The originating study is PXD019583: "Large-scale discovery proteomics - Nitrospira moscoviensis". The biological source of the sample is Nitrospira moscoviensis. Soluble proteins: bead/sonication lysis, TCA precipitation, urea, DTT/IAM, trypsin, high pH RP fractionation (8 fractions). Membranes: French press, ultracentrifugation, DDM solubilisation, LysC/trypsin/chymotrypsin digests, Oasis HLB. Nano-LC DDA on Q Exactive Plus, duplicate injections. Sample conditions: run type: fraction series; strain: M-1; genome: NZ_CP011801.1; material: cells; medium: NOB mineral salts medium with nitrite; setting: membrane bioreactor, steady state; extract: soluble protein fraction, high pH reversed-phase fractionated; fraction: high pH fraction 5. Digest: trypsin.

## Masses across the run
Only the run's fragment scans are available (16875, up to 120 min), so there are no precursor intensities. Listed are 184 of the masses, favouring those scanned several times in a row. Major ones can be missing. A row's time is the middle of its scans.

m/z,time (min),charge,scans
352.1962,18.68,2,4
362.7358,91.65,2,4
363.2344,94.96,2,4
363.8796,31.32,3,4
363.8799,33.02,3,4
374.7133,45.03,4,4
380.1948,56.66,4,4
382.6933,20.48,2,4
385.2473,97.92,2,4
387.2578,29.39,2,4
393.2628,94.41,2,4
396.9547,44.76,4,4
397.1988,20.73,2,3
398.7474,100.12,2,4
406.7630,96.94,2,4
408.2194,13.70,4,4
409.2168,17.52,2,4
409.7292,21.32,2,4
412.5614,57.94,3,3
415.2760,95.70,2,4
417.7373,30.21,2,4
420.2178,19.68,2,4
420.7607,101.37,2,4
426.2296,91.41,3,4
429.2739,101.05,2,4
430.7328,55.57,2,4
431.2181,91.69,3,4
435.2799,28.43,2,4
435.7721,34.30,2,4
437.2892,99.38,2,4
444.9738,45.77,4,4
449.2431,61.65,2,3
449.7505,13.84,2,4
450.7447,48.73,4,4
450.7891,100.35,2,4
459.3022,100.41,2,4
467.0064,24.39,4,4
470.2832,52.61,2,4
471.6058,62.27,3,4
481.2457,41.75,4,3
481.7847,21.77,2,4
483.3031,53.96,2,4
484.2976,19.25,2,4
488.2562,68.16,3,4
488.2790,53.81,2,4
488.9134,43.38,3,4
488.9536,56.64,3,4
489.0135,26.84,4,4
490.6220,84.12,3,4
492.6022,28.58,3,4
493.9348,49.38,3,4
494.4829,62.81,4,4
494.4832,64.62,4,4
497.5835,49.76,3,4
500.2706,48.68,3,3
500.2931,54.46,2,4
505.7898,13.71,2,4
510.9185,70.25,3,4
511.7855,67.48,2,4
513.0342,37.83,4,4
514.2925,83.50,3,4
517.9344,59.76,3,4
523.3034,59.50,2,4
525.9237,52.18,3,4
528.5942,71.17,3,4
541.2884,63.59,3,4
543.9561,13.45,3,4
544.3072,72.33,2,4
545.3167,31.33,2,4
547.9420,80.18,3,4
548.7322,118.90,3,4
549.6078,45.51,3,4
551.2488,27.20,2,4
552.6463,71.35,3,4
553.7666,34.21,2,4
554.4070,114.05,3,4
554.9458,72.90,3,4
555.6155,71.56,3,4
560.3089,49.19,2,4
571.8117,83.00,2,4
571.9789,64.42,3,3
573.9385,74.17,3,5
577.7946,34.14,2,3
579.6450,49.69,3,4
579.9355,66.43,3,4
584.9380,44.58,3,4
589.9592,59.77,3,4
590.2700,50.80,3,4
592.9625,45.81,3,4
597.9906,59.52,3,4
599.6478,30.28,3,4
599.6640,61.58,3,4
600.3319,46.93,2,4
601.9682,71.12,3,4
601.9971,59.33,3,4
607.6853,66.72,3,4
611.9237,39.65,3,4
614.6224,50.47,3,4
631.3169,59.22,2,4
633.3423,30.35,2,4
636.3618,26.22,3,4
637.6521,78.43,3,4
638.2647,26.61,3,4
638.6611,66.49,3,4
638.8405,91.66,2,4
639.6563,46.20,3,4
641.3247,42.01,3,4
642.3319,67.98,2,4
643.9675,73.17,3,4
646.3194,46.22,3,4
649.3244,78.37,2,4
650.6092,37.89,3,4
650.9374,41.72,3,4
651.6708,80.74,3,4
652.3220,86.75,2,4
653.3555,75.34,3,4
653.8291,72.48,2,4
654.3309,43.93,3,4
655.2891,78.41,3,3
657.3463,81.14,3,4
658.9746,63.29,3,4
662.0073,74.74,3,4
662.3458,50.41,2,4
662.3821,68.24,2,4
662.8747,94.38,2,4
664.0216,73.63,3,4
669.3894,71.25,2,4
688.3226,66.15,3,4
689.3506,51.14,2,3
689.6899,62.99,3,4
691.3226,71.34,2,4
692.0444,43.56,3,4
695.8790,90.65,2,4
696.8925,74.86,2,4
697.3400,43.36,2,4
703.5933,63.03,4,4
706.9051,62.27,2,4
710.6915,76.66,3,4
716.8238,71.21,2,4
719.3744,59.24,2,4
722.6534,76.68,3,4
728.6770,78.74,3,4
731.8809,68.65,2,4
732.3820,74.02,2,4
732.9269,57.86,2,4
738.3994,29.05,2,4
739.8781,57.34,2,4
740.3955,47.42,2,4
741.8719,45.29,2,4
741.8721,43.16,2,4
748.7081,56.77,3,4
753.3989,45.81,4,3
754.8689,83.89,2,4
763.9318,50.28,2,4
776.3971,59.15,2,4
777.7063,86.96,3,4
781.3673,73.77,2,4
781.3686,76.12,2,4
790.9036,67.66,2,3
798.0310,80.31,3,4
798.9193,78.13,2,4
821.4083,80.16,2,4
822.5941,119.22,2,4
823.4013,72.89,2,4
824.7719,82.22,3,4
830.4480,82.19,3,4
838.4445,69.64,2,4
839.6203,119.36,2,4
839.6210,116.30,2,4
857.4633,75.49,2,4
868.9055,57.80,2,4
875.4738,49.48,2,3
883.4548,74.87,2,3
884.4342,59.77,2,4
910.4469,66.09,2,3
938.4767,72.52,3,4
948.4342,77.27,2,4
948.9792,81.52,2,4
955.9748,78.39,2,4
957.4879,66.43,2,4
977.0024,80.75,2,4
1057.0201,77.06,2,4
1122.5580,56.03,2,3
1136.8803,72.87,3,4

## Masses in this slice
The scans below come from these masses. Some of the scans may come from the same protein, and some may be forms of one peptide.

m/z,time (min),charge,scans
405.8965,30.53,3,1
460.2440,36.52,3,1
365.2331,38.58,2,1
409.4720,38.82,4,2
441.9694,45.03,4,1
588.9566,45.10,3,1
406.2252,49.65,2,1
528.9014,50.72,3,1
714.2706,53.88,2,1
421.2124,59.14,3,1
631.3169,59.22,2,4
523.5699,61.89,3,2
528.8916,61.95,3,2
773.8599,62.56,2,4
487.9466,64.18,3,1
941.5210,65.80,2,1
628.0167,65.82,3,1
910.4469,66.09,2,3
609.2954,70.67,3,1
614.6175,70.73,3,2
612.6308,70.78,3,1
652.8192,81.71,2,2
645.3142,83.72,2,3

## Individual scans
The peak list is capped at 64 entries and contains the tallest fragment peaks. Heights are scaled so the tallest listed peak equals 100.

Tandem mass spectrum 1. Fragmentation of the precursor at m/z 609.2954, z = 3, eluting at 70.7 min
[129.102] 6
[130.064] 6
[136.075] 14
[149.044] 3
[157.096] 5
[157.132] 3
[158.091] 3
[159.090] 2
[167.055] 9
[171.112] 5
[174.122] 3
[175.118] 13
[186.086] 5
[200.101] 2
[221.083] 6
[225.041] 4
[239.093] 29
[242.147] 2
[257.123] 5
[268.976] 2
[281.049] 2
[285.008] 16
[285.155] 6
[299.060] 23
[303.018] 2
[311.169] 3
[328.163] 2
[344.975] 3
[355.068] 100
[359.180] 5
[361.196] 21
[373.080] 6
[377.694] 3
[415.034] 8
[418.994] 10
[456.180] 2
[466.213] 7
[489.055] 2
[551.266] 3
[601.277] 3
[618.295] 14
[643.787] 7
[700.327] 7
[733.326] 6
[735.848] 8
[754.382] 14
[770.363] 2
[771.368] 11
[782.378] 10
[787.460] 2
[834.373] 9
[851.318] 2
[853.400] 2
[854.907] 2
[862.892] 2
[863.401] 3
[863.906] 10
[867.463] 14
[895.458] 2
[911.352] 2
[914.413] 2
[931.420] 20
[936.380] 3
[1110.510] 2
Annotation: -
Peptide: unassigned

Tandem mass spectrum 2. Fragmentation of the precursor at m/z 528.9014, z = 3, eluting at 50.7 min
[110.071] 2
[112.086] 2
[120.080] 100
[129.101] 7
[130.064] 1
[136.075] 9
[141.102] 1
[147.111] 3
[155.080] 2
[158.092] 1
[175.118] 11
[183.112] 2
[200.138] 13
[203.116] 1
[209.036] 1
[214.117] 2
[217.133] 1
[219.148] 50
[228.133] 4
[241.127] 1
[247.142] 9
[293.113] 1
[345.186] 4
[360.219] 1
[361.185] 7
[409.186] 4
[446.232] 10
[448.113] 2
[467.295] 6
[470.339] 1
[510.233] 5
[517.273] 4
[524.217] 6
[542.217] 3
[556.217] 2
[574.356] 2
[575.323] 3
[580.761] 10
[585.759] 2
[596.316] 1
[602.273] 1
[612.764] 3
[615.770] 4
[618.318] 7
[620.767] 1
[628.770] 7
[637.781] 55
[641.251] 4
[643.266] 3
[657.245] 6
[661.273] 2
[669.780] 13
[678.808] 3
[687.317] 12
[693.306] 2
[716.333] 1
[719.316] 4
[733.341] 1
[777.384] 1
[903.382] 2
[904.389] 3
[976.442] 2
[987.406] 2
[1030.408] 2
Annotation: 112.086 = immonium R-NH3; 120.080 = immonium F; 136.075 = immonium Y; 158.092 = y1-NH3; 175.118 = y1; 200.138 = int NI-CO; 214.117 = int VN; 219.148 = a2; 228.133 = int NI; 247.142 = b2; 345.186 = y3-CH4SO; 361.185 = b3; 409.186 = y3; 446.232 = y4-CH4SO; 510.233 = y4; 517.273 = y5-CH4SO; 524.217 = y9-CH4SO++; 542.217 = int NIYE(na); 556.217 = y9++; 580.761 = y10-CH4SO++; 612.764 = y10++; 618.318 = y6-CH4SO; 637.781 = y11-CH4SO++; 661.273 = y11-NH3++; 669.780 = y11++; 687.317 = y12-CH4SO++; 719.316 = y12++; 733.341 = y7-CH4SO; 903.382 = b7; 904.389 = b7 13C; 987.406 = b8-NH3
Peptide: FVNIYEDTATSM(ox)R plus a sodium ion in place of a proton (+21.982 Da), site not determined (high)
From: Putative Nitrite oxidoreductase, beta subunit (NITMOv2_4533, A0A0K2GJX9)

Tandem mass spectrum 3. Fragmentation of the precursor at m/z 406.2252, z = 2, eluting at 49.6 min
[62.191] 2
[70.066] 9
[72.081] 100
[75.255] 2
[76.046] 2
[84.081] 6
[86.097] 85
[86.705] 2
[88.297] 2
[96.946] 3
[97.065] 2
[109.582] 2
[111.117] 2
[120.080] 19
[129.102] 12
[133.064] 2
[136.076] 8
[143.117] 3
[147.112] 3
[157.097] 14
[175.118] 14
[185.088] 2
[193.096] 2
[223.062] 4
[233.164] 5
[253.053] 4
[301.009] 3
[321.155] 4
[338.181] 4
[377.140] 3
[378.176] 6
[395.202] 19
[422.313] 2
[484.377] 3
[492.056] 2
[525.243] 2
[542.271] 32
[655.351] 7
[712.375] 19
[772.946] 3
Annotation: 72.081 = immonium V; 86.097 = immonium L/I; 120.080 = immonium F; 129.102 = a2; 136.076 = immonium Y; 157.097 = b2; 175.118 = y1; 321.155 = y2-NH3; 338.181 = y2; 378.176 = y3-NH3; 395.202 = y3; 525.243 = y4-NH3; 542.271 = y4; 655.351 = y5; 712.375 = y6
Peptide: VGLFGYR (very high)
From: DUF262 domain-containing protein (NITMOv2_3340, A0A0K2GFJ8)

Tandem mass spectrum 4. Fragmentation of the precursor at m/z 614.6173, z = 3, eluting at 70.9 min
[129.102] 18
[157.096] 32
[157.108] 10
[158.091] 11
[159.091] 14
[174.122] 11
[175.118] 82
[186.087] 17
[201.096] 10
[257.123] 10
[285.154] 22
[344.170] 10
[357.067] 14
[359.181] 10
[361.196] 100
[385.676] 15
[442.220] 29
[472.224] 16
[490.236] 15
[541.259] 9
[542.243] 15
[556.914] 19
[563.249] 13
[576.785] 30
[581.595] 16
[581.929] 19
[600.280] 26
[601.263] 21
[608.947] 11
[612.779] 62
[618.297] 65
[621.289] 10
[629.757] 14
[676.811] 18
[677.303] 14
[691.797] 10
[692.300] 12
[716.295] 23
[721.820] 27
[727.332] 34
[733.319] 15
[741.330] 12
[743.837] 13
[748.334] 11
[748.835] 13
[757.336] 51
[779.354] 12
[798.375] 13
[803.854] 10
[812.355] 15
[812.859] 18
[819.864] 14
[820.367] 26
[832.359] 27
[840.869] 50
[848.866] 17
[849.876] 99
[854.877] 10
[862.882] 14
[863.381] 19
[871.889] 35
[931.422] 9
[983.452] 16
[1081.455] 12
Annotation: -
Peptide: unidentified

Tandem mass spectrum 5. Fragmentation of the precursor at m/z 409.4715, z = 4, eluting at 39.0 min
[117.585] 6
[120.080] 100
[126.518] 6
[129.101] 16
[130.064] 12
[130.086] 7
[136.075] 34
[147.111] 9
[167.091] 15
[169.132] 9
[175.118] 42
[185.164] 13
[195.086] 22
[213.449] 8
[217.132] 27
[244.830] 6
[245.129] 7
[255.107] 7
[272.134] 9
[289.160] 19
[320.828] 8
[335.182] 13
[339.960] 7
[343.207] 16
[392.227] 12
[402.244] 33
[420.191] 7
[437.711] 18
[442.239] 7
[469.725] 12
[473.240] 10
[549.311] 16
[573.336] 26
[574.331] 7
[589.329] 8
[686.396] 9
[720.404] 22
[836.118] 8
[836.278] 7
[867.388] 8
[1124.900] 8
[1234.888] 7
Annotation: 120.080 = immonium F; 167.091 = a2; 175.118 = y1; 195.086 = b2; 272.134 = y2-NH3; 289.160 = y2; 402.244 = y3; 437.711 = b8++; 549.311 = y4
Peptide: GHGIKEHDVLFLNR (high)
From: DUF262 domain-containing protein (NITMOv2_3340, A0A0K2GFJ8)

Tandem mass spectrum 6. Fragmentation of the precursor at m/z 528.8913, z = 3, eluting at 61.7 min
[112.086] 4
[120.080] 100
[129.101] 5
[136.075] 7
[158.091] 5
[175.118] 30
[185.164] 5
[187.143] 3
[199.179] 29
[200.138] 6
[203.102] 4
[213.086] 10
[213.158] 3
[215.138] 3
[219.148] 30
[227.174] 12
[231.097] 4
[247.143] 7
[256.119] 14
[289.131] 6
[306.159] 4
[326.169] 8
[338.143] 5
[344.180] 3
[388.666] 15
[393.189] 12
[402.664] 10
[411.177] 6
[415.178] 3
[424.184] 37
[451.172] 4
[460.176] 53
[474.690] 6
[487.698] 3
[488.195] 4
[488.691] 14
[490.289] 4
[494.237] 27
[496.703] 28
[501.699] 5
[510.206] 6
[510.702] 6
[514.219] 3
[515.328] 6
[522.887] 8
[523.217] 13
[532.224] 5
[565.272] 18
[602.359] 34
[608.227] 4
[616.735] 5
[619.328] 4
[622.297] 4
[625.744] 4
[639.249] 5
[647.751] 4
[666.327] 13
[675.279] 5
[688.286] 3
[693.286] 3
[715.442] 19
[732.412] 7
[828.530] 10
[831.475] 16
Annotation: 112.086 = immonium R-NH3; 120.080 = immonium F; 136.075 = immonium Y; 158.091 = y1-NH3; 175.118 = y1; 219.148 = a2; 247.143 = b2; 289.131 = y2-NH3; 306.159 = y2; 393.189 = y3; 494.237 = y4; 522.887 = precursor-H2O+++; 523.217 = precursor-NH3+++; 565.272 = y5; 619.328 = b5-H2O; 666.327 = y6
Peptide: FVNIYEDTATSMR + a calcium ion in place of two protons (+37.947 Da) (site open) (high)
From: Putative Nitrite oxidoreductase, beta subunit (NITMOv2_4533, A0A0K2GJX9)

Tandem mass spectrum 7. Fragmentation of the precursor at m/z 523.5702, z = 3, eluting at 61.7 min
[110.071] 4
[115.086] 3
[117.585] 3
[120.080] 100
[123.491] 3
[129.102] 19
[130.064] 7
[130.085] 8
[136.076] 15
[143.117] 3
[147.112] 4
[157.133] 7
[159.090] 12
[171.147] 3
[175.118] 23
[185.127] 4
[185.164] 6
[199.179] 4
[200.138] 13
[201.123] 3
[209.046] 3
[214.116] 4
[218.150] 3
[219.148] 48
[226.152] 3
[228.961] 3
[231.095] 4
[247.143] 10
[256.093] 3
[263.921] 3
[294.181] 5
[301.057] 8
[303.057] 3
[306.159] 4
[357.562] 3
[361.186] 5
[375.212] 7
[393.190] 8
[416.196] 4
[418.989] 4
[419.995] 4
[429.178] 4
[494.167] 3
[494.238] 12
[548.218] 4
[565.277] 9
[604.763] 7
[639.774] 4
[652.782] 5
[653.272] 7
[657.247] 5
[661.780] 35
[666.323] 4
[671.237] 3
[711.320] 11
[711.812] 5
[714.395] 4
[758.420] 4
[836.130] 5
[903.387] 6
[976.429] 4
Against scan 2, this peptide measures about 15.99 Da lighter. Shared peaks include that scan's b2, b3, b7 and y1. Shifted by that mass, divided by the ion's charge: scan 2's y3 to 393.190, y4 to 494.238, y9++ to 548.218, y10++ to 604.763, y11++ to 661.780.
Annotation: 120.080 = immonium F; 136.076 = immonium Y; 175.118 = y1; 214.116 = int VN; 219.148 = a2; 247.143 = b2; 306.159 = y2; 361.186 = b3; 393.190 = y3; 494.238 = y4; 548.218 = y9++; 565.277 = y5; 604.763 = y10++; 652.782 = y11-H2O++; 653.272 = y11-NH3++; 661.780 = y11++; 666.323 = y6; 711.320 = y12++; 903.387 = b7
Peptide: FVNIYEDTATSMR plus a sodium ion in place of a proton (+21.982 Da), site not determined (high)
From: Putative Nitrite oxidoreductase, beta subunit (NITMOv2_4533, A0A0K2GJX9)

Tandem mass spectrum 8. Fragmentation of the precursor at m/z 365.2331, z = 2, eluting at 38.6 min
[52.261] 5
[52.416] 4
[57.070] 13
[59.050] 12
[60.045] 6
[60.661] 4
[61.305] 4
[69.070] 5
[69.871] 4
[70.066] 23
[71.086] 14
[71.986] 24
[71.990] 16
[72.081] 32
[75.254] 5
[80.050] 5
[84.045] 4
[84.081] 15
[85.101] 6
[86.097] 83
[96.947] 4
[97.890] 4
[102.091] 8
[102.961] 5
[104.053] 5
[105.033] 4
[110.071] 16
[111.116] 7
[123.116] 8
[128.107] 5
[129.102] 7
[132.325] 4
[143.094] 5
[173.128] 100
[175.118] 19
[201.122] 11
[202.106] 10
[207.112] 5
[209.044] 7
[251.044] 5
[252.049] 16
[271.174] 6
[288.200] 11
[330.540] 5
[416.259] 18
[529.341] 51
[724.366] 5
Annotation: 60.045 = immonium S; 72.081 = immonium V; 86.097 = immonium L/I; 173.128 = a2; 175.118 = y1; 201.122 = b2; 271.174 = y2-NH3; 288.200 = y2; 529.341 = y5
Peptide: ISVAALR (moderate)
From: ATP phosphoribosyltransferase (hisG, A0A0K2G8S0), if the peptide is right

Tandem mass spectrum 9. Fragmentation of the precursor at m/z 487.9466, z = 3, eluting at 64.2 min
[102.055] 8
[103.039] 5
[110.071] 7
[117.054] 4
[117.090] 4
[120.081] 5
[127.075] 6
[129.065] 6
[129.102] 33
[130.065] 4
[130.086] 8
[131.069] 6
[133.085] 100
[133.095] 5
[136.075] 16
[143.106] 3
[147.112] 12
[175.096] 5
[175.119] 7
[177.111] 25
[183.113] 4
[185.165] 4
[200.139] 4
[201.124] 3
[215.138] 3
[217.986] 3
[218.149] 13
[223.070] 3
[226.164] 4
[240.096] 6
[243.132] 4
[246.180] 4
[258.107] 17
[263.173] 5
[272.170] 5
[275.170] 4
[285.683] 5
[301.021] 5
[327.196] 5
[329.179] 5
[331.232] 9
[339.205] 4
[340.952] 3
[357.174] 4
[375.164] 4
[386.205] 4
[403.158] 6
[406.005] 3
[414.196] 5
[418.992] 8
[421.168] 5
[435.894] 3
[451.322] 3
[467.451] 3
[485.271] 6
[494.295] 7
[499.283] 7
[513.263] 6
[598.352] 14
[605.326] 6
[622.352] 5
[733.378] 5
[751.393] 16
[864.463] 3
Annotation: 102.055 = immonium E; 129.102 = y1-H2O; 130.086 = y1-NH3; 136.075 = immonium Y; 147.112 = y1; 177.111 = b4-NH3++; 200.139 = y2-H2O; 201.124 = y2-NH3; 218.149 = y2; 240.096 = int AGE-H2O; 258.107 = int AGE; 331.232 = y3; 357.174 = int AGEV; 403.158 = int EQY-H2O; 421.168 = int EQY; 494.295 = y4; 499.283 = b5; 598.352 = b6; 605.326 = y5-NH3; 622.352 = y5; 733.378 = y6-H2O; 751.393 = y6
Peptide: LKAGEVIEQYLAK (very high)
From: DUF262 domain-containing protein (NITMOv2_3340, A0A0K2GFJ8)

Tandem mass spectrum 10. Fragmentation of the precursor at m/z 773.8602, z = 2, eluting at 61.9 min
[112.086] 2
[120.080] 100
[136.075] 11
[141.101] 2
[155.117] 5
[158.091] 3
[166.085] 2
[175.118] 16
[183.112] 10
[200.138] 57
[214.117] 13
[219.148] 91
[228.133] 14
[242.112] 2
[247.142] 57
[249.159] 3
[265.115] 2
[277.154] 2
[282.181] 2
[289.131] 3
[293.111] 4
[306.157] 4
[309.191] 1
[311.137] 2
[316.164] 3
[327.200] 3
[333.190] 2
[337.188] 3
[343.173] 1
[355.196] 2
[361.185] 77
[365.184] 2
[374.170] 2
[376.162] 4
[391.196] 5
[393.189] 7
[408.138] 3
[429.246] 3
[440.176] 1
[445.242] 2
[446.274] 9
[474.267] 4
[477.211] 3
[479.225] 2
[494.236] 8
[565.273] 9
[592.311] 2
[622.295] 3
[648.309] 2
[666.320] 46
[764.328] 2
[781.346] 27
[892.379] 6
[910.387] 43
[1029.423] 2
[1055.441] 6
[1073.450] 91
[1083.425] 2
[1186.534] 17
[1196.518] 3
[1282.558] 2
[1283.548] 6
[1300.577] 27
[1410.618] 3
Compared with scan 7, this peptide measures about 21.98 Da lighter. The peaks in common include that scan's b2, b3, y1, y2, y3, y4, y5 and y6.
Annotation: 112.086 = immonium R-NH3; 120.080 = immonium F; 136.075 = immonium Y; 158.091 = y1-NH3; 175.118 = y1; 200.138 = int NI-CO; 214.117 = int VN; 219.148 = a2; 228.133 = int NI; 247.142 = b2; 249.159 = int IY-CO; 265.115 = int YE-CO; 277.154 = int IY; 289.131 = y2-NH3; 293.111 = int YE; 306.157 = y2; 327.200 = int VNI; 333.190 = a3; 343.173 = b3-H2O; 361.185 = b3; 376.162 = y3-NH3; 391.196 = int NIY; 393.189 = y3; 408.138 = int YED; 446.274 = a4; 474.267 = b4; 477.211 = y4-NH3; 494.236 = y4; 565.273 = y5; 648.309 = y6-H2O; 666.320 = y6; 781.346 = y7; 892.379 = y8-H2O; 910.387 = y8; 1055.441 = y9-H2O; 1073.450 = y9; 1186.534 = y10; 1282.558 = y11-H2O; 1283.548 = y11-NH3; 1300.577 = y11
Peptide: FVNIYEDTATSMR (very high)
From: Putative Nitrite oxidoreductase, beta subunit (NITMOv2_4533, A0A0K2GJX9)

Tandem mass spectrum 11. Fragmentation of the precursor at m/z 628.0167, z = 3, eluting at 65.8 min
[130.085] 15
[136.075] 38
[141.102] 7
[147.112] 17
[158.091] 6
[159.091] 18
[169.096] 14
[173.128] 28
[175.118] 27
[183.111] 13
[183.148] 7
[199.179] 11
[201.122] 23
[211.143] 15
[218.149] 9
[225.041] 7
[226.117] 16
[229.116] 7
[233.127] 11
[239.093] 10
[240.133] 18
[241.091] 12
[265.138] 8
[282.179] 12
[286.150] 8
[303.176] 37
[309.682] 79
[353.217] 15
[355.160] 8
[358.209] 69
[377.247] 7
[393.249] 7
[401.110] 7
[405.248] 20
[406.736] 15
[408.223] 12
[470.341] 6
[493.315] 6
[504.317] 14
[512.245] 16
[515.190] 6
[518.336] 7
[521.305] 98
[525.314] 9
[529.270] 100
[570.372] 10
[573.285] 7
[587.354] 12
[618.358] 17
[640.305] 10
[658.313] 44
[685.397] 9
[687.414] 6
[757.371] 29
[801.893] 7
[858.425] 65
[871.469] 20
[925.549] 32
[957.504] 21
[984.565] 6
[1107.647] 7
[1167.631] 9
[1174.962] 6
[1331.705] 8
Annotation: 141.102 = int PA-CO; 158.091 = y1-NH3; 169.096 = int PA; 173.128 = int VT-CO; 175.118 = y1; 183.111 = int VT-H2O; 183.148 = a2; 201.122 = int VT; 211.143 = b2; 229.116 = int VE; 240.133 = int PAA; 265.138 = y4++; 282.179 = b3; 286.150 = y2-NH3; 303.176 = y2; 353.217 = b4; 355.160 = int PEQ; 405.248 = int PPPL; 408.223 = int PAAPA; 504.317 = int PPPLV; 512.245 = y4-NH3; 521.305 = b6; 529.270 = y4; 618.358 = b7; 640.305 = y5-H2O; 658.313 = y5; 858.425 = y7; 925.549 = b10; 957.504 = y8; 1107.647 = b12-H2O; 1167.631 = y10
Peptide: IPAAPAPPPLVTVEPEQR (very high)
From: Putative Peptidase M16 (NITMOv2_4603, A0A0K2GJ59)

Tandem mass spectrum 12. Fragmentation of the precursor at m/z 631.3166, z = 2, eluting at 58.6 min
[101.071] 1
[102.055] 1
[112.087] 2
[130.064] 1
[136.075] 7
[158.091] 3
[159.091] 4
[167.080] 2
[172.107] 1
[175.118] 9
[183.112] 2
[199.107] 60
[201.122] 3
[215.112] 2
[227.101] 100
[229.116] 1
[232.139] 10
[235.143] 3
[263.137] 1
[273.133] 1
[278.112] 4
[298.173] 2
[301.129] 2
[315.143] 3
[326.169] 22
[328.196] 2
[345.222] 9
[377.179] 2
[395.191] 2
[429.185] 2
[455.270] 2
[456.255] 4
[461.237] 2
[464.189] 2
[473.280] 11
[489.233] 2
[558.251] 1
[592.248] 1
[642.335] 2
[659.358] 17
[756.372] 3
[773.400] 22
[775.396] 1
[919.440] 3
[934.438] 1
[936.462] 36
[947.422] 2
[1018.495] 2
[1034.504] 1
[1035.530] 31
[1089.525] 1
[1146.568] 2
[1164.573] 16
Annotation: 101.071 = immonium Q; 102.055 = immonium E; 112.087 = immonium R-NH3; 136.075 = immonium Y; 158.091 = y1-NH3; 159.091 = immonium W; 175.118 = y1; 199.107 = a2; 201.122 = int EV-CO; 215.112 = y2-NH3; 227.101 = b2; 229.116 = int EV; 232.139 = y2; 235.143 = int VY-CO; 263.137 = int VY; 273.133 = int NW-CO; 278.112 = int YN; 298.173 = a3; 301.129 = int NW; 315.143 = int WQ; 326.169 = b3; 328.196 = y3-NH3; 345.222 = y3; 377.179 = int VYN; 429.185 = int NWQ; 455.270 = y4-H2O; 456.255 = y4-NH3; 461.237 = a4; 464.189 = int YNW; 473.280 = y4; 489.233 = b4; 592.248 = int YNWQ; 642.335 = y5-NH3; 659.358 = y5; 756.372 = y6-NH3; 773.400 = y6; 919.440 = y7-NH3; 936.462 = y7; 1018.495 = y8-NH3; 1035.530 = y8; 1146.568 = y9-H2O; 1164.573 = y9
Peptide: PEVYNWQLGR (very high)
From: Putative Nitrite oxidoreductase, beta subunit (NITMOv2_4533, A0A0K2GJX9)

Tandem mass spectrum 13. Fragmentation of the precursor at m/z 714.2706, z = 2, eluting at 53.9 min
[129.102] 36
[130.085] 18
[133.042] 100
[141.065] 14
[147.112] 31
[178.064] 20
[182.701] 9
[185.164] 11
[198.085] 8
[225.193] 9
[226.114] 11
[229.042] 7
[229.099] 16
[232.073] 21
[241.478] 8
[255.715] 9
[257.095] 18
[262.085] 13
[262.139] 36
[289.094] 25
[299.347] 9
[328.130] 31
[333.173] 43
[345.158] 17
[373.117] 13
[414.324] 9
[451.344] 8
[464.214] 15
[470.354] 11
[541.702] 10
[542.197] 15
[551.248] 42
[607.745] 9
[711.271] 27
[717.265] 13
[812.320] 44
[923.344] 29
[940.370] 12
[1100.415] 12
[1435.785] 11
Annotation: 129.102 = y1-H2O; 130.085 = y1-NH3; 133.042 = immonium C(cam); 147.112 = y1; 229.099 = a2; 232.073 = int AC(cam); 257.095 = b2; 262.085 = int TC(cam); 262.139 = y2; 289.094 = int C(cam)Q; 328.130 = b3; 333.173 = y3; 345.158 = int LAC(cam); 464.214 = y4; 541.702 = y9-H2O++; 542.197 = y9-NH3++; 551.248 = y5; 711.271 = y6; 717.265 = b6; 812.320 = y7; 923.344 = y8-NH3; 940.370 = y8; 1100.415 = y9
Peptide: C(pyrocam)LAC(cam)QTC(cam)SMADK (moderate)
From: Putative Nitrite oxidoreductase, beta subunit (NITMOv2_4533, A0A0K2GJX9), if the peptide is right

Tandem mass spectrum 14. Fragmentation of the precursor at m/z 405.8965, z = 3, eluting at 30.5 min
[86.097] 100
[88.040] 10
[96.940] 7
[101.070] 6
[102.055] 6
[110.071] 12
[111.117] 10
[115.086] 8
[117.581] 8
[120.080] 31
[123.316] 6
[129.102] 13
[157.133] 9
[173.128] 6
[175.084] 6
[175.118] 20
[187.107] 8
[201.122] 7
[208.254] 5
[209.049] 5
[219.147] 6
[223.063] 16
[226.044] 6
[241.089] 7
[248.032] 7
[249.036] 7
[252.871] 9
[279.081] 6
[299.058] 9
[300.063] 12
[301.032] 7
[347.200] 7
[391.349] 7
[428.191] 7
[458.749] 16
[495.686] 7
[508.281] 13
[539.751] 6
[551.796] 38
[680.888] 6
Annotation: 86.097 = immonium L/I; 102.055 = immonium E; 173.128 = a2; 175.118 = y1; 187.107 = int SV; 201.122 = b2; 458.749 = y9++; 508.281 = y10++; 551.796 = y11++
Peptide: ISVAALRGEGSR (high)
From: ATP phosphoribosyltransferase (hisG, A0A0K2G8S0)

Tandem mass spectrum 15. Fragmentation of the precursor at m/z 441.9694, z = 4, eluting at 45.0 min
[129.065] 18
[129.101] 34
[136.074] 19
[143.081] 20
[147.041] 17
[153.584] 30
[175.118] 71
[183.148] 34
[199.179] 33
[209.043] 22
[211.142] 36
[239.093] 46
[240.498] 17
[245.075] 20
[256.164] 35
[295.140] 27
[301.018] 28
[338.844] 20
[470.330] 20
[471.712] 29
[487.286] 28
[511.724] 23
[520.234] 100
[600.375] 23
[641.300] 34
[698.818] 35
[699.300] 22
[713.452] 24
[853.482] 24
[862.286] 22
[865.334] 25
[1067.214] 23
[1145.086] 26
Annotation: 143.081 = b2; 175.118 = y1; 256.164 = b3; 471.712 = y7++; 511.724 = y8-NH3++; 520.234 = y8++; 641.300 = y10++; 698.818 = y11++
Peptide: AALLDELPC(cam)RPGC(cam)HR (very high)
From: YkgJ family cysteine cluster protein (NITMOv2_4348, A0A0K2GIM8)

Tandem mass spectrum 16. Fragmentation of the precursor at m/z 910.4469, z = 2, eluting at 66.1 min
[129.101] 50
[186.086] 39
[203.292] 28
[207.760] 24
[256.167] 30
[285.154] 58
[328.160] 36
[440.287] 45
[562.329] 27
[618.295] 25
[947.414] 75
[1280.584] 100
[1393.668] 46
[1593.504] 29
Annotation: 129.101 = a2; 186.086 = int GQ; 256.167 = int AAI; 285.154 = b3; 328.160 = int GQAA; 947.414 = y7; 1280.584 = y10; 1393.668 = y11
Peptide: VGQAAIGYIPTDQEW(ox)R (very low) / VGQAAIGYIP(ox)TDQEWR (very low)
From: Putative Nitrite oxidoreductase, beta subunit (NITMOv2_4533, A0A0K2GJX9), if the peptide is right

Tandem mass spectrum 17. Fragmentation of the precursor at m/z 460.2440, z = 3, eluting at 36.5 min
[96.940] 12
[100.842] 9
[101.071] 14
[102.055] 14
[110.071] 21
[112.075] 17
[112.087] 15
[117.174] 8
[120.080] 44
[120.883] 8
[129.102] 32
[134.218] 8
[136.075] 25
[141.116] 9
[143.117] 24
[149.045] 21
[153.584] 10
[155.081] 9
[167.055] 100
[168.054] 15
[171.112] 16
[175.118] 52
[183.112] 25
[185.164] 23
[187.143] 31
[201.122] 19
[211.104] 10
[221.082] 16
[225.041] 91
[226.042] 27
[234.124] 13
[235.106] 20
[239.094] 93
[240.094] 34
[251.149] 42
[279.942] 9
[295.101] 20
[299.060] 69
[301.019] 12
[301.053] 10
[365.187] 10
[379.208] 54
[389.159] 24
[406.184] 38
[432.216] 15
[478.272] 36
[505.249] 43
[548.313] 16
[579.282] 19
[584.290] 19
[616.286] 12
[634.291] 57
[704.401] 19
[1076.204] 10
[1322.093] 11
Annotation: 101.071 = immonium Q; 102.055 = immonium E; 110.071 = immonium H; 112.087 = immonium R-NH3; 175.118 = y1; 251.149 = b2; 365.187 = y6-H2O++; 379.208 = b3; 389.159 = y3-NH3; 406.184 = y3; 478.272 = b4; 505.249 = y4; 616.286 = y5-H2O; 634.291 = y5
Peptide: LHQVPGIEVC(cam)AR (very high)
From: Putative Tn7-like transposition protein D (NITMOv2_0116, A0A0K2G6F8)

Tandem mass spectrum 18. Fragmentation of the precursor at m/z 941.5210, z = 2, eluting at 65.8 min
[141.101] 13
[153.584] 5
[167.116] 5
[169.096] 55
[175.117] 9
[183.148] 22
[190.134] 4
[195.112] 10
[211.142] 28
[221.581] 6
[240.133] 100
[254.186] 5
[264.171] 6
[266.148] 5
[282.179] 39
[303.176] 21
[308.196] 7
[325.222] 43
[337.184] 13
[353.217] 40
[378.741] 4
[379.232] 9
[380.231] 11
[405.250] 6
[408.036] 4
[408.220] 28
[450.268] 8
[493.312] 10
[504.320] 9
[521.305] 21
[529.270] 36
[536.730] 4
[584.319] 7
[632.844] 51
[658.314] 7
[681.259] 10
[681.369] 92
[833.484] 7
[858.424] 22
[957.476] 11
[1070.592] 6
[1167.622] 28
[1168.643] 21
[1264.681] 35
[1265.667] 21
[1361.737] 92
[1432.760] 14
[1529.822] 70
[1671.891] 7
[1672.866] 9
Same neutral mass as scan 11, in a different charge state and at about the same time. The peaks in common include that scan's b4, b6, y1, y2, y4, y5, y7 and y10.
Annotation: 141.101 = int PA-CO; 167.116 = int PP-CO; 169.096 = int PA; 175.117 = y1; 183.148 = a2; 195.112 = int PP; 211.142 = b2; 240.133 = int PAA; 254.186 = a3; 264.171 = b3-H2O; 266.148 = int PAP; 282.179 = b3; 303.176 = y2; 308.196 = int PPL; 325.222 = a4; 337.184 = int PAAP; 353.217 = b4; 405.250 = int PPPL; 408.220 = int PAAPA; 450.268 = b5; 493.312 = a6; 521.305 = b6; 529.270 = y4; 584.319 = y10++; 632.844 = y11++; 658.314 = y5; 681.369 = y12++; 858.424 = y7; 1070.592 = y9; 1167.622 = y10; 1264.681 = y11; 1361.737 = y12; 1432.760 = y13; 1529.822 = y14; 1671.891 = y16
Peptide: IPAAPAPPPLVTVEPEQR (very high)
From: Putative Peptidase M16 (NITMOv2_4603, A0A0K2GJ59)

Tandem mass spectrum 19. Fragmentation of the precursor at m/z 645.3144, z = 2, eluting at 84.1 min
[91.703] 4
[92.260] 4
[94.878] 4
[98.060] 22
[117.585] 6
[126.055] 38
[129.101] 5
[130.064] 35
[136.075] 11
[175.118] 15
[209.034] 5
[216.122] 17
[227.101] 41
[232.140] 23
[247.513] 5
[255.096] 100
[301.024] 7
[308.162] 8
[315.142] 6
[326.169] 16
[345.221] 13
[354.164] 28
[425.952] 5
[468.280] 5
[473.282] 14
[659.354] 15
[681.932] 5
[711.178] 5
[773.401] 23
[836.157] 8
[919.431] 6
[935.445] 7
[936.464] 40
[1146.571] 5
Relative to scan 12, the neutral mass is about 28.00 Da heavier. The peaks in common include that scan's y1, y2, y3, y4, y5, y6 and y7. Shifted by that mass: that scan's b2 to 255.096, b3 to 354.164.
Annotation: 98.060 = a1; 126.055 = b1; 136.075 = immonium Y; 175.118 = y1; 227.101 = a2; 232.140 = y2; 255.096 = b2; 315.142 = int WQ; 326.169 = a3; 345.221 = y3; 354.164 = b3; 473.282 = y4; 659.354 = y5; 773.401 = y6; 919.431 = y7-NH3; 936.464 = y7; 1146.571 = y9-H2O
Peptide: (fo)-PEVYNWQLGR (high)
From: Putative Nitrite oxidoreductase, beta subunit (NITMOv2_4533, A0A0K2GJX9)

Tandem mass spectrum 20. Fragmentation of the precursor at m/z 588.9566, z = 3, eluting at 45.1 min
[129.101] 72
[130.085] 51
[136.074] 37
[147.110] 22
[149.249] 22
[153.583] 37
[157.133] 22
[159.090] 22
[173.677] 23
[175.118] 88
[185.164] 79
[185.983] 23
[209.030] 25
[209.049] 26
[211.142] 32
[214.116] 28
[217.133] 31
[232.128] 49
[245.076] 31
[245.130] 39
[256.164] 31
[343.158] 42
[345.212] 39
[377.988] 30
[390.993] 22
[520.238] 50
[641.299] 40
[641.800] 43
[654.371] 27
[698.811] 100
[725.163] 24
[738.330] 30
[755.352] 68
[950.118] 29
Same neutral mass as scan 15, at another charge and at about the same time. Recurring here: that scan's b3, y1, y8++, y10++ and y11++.
Annotation: 175.118 = y1; 256.164 = b3; 520.238 = y8++; 641.299 = y10++; 641.800 = y10++ 13C; 698.811 = y11++; 755.352 = y12++
Peptide: AALLDELPC(cam)RPGC(cam)HR (high)
From: YkgJ family cysteine cluster protein (NITMOv2_4348, A0A0K2GIM8)

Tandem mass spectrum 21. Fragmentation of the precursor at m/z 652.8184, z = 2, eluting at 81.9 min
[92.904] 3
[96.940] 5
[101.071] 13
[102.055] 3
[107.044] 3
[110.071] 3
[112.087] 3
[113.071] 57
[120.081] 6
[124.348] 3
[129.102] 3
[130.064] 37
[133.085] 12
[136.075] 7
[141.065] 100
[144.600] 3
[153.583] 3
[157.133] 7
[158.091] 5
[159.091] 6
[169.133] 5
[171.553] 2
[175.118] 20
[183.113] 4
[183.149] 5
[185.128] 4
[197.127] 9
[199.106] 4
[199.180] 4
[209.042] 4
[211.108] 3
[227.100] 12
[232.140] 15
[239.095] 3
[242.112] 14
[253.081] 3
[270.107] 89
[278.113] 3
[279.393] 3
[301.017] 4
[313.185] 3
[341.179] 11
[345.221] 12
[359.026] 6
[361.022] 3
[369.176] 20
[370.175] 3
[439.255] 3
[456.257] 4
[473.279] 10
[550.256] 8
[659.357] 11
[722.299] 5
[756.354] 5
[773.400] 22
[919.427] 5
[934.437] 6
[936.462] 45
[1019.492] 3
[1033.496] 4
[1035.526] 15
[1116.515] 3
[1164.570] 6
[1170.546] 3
Compared with scan 12, this peptide measures about 43.00 Da heavier. The peaks in common include scan 12's y2, y3, y4, y5, y6, y7, y8 and y9. Shifted by that mass: scan 12's b2 to 270.107, b3 to 369.176.
Annotation: 101.071 = immonium Q; 102.055 = immonium E; 112.087 = immonium R-NH3; 113.071 = a1; 136.075 = immonium Y; 141.065 = b1; 158.091 = y1-NH3; 159.091 = immonium W; 175.118 = y1; 232.140 = y2; 242.112 = a2; 270.107 = b2; 278.113 = int YN; 341.179 = a3; 345.221 = y3; 369.176 = b3; 456.257 = y4-NH3; 473.279 = y4; 659.357 = y5; 773.400 = y6; 919.427 = y7-NH3; 936.462 = y7; 1035.526 = y8; 1164.570 = y9
Peptide: (carb)-PEVYNWQLGR (high)
From: Putative Nitrite oxidoreductase, beta subunit (NITMOv2_4533, A0A0K2GJX9)

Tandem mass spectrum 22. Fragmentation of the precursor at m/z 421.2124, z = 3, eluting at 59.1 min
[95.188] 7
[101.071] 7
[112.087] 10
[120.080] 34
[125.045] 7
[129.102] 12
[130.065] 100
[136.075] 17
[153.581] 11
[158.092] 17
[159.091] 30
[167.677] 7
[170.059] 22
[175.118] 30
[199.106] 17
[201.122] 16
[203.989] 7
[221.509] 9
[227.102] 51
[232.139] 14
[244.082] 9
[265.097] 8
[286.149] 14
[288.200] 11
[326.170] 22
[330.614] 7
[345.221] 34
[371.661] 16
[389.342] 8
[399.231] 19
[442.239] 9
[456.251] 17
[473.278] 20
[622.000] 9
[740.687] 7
The same neutral mass as scan 12, at another charge. Shared peaks include that scan's b2, b3, y1, y2, y3 and y4.
Annotation: 101.071 = immonium Q; 112.087 = immonium R-NH3; 136.075 = immonium Y; 158.092 = y1-NH3; 159.091 = immonium W; 175.118 = y1; 199.106 = a2; 227.102 = b2; 232.139 = y2; 326.170 = b3; 345.221 = y3; 456.251 = y4-NH3; 473.278 = y4
Peptide: PEVYNWQLGR (very high)
From: Putative Nitrite oxidoreductase, beta subunit (NITMOv2_4533, A0A0K2GJX9)

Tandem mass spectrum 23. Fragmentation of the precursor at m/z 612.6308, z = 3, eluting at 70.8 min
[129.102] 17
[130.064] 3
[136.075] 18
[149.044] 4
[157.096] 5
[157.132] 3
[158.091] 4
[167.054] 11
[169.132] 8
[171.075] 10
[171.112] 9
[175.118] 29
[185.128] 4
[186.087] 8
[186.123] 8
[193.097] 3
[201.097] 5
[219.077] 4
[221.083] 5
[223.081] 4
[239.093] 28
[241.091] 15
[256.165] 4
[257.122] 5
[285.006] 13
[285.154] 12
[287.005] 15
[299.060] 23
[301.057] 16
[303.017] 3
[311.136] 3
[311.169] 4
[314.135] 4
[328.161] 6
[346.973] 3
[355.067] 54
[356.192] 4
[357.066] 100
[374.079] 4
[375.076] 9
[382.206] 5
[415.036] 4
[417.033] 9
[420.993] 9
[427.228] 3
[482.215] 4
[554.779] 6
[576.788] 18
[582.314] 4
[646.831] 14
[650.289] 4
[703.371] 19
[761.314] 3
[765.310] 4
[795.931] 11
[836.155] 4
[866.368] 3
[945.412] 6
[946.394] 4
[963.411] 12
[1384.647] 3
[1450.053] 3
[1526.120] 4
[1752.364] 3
Annotation: 129.102 = a2; 136.075 = immonium Y; 157.096 = b2; 158.091 = y1-NH3; 175.118 = y1; 256.165 = int AAI; 257.122 = int GQA; 285.154 = b3; 314.135 = int PTD; 328.161 = int GQAA; 356.192 = b4; 427.228 = b5; 482.215 = y7++; 650.289 = y4; 765.310 = y5; 866.368 = y6; 945.412 = y7-H2O; 946.394 = y7-NH3; 963.411 = y7
Peptide: VGQAAIGYIPTDQEW(diox)R (high)
From: Putative Nitrite oxidoreductase, beta subunit (NITMOv2_4533, A0A0K2GJX9)

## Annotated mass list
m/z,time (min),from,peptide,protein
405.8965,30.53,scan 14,ISVAALRGEGSR,hisG
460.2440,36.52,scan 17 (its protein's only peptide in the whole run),LHQVPGIEVC(cam)AR,Putative Tn7-like transposition protein D (A0A0K2G6F8) (rests on one peptide)
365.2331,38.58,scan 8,ISVAALR (uncertain),"hisG, if the peptide is right"
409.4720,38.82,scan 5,GHGIKEHDVLFLNR,DUF262 domain-containing protein (A0A0K2GFJ8)
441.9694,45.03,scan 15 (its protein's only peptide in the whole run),AALLDELPC(cam)RPGC(cam)HR,YkgJ family cysteine cluster protein (A0A0K2GIM8) (rests on one peptide)
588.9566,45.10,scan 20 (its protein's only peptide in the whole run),AALLDELPC(cam)RPGC(cam)HR,YkgJ family cysteine cluster protein (A0A0K2GIM8) (rests on one peptide)
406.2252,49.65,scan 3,VGLFGYR,DUF262 domain-containing protein (A0A0K2GFJ8)
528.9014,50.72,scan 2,"FVNIYEDTATSM(ox)R, carrying a sodium ion in place of a proton (+21.982 Da) at an undetermined site","Putative Nitrite oxidoreductase, beta subunit (A0A0K2GJX9)"
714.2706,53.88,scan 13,C(pyrocam)LAC(cam)QTC(cam)SMADK (uncertain),"Putative Nitrite oxidoreductase, beta subunit (A0A0K2GJX9), if the peptide is right"
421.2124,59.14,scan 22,PEVYNWQLGR,"Putative Nitrite oxidoreductase, beta subunit (A0A0K2GJX9)"
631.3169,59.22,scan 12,PEVYNWQLGR,"Putative Nitrite oxidoreductase, beta subunit (A0A0K2GJX9)"
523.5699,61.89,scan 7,FVNIYEDTATSMR + a sodium ion in place of a proton (+21.982 Da) (site open),"Putative Nitrite oxidoreductase, beta subunit (A0A0K2GJX9)"
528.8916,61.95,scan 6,"FVNIYEDTATSMR, carrying a calcium ion in place of two protons (+37.947 Da) at an undetermined site","Putative Nitrite oxidoreductase, beta subunit (A0A0K2GJX9)"
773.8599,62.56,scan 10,FVNIYEDTATSMR,"Putative Nitrite oxidoreductase, beta subunit (A0A0K2GJX9)"
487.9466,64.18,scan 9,LKAGEVIEQYLAK,DUF262 domain-containing protein (A0A0K2GFJ8)
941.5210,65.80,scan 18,IPAAPAPPPLVTVEPEQR,Putative Peptidase M16 (A0A0K2GJ59)
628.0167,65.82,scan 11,IPAAPAPPPLVTVEPEQR,Putative Peptidase M16 (A0A0K2GJ59)
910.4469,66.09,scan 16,VGQAAIGYIPTDQEW(ox)R (only a guess),"Putative Nitrite oxidoreductase, beta subunit (A0A0K2GJX9), if the peptide is right"
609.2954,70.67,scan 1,unlabelled,-
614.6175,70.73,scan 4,unlabelled,-
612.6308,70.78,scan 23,VGQAAIGYIPTDQEW(diox)R,"Putative Nitrite oxidoreductase, beta subunit (A0A0K2GJX9)"
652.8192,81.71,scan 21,(carb)-PEVYNWQLGR,"Putative Nitrite oxidoreductase, beta subunit (A0A0K2GJX9)"
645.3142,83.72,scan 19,(fo)-PEVYNWQLGR,"Putative Nitrite oxidoreductase, beta subunit (A0A0K2GJX9)"

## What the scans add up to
- Scans 2, 6, 7, 10, 12, 19, 21, 22 and 23: 3 peptides of Putative Nitrite oxidoreductase, beta subunit (NITMOv2_4533, A0A0K2GJX9). These scans cover residues 2-11 and 120-148 of its 429 residues. Scans 13 and 16 may belong here too.
- Scans 3, 5 and 9: 3 peptides of DUF262 domain-containing protein (NITMOv2_3340, A0A0K2GFJ8). These scans cover residues 351-357, 427-439 and 561-574 of its 731 residues.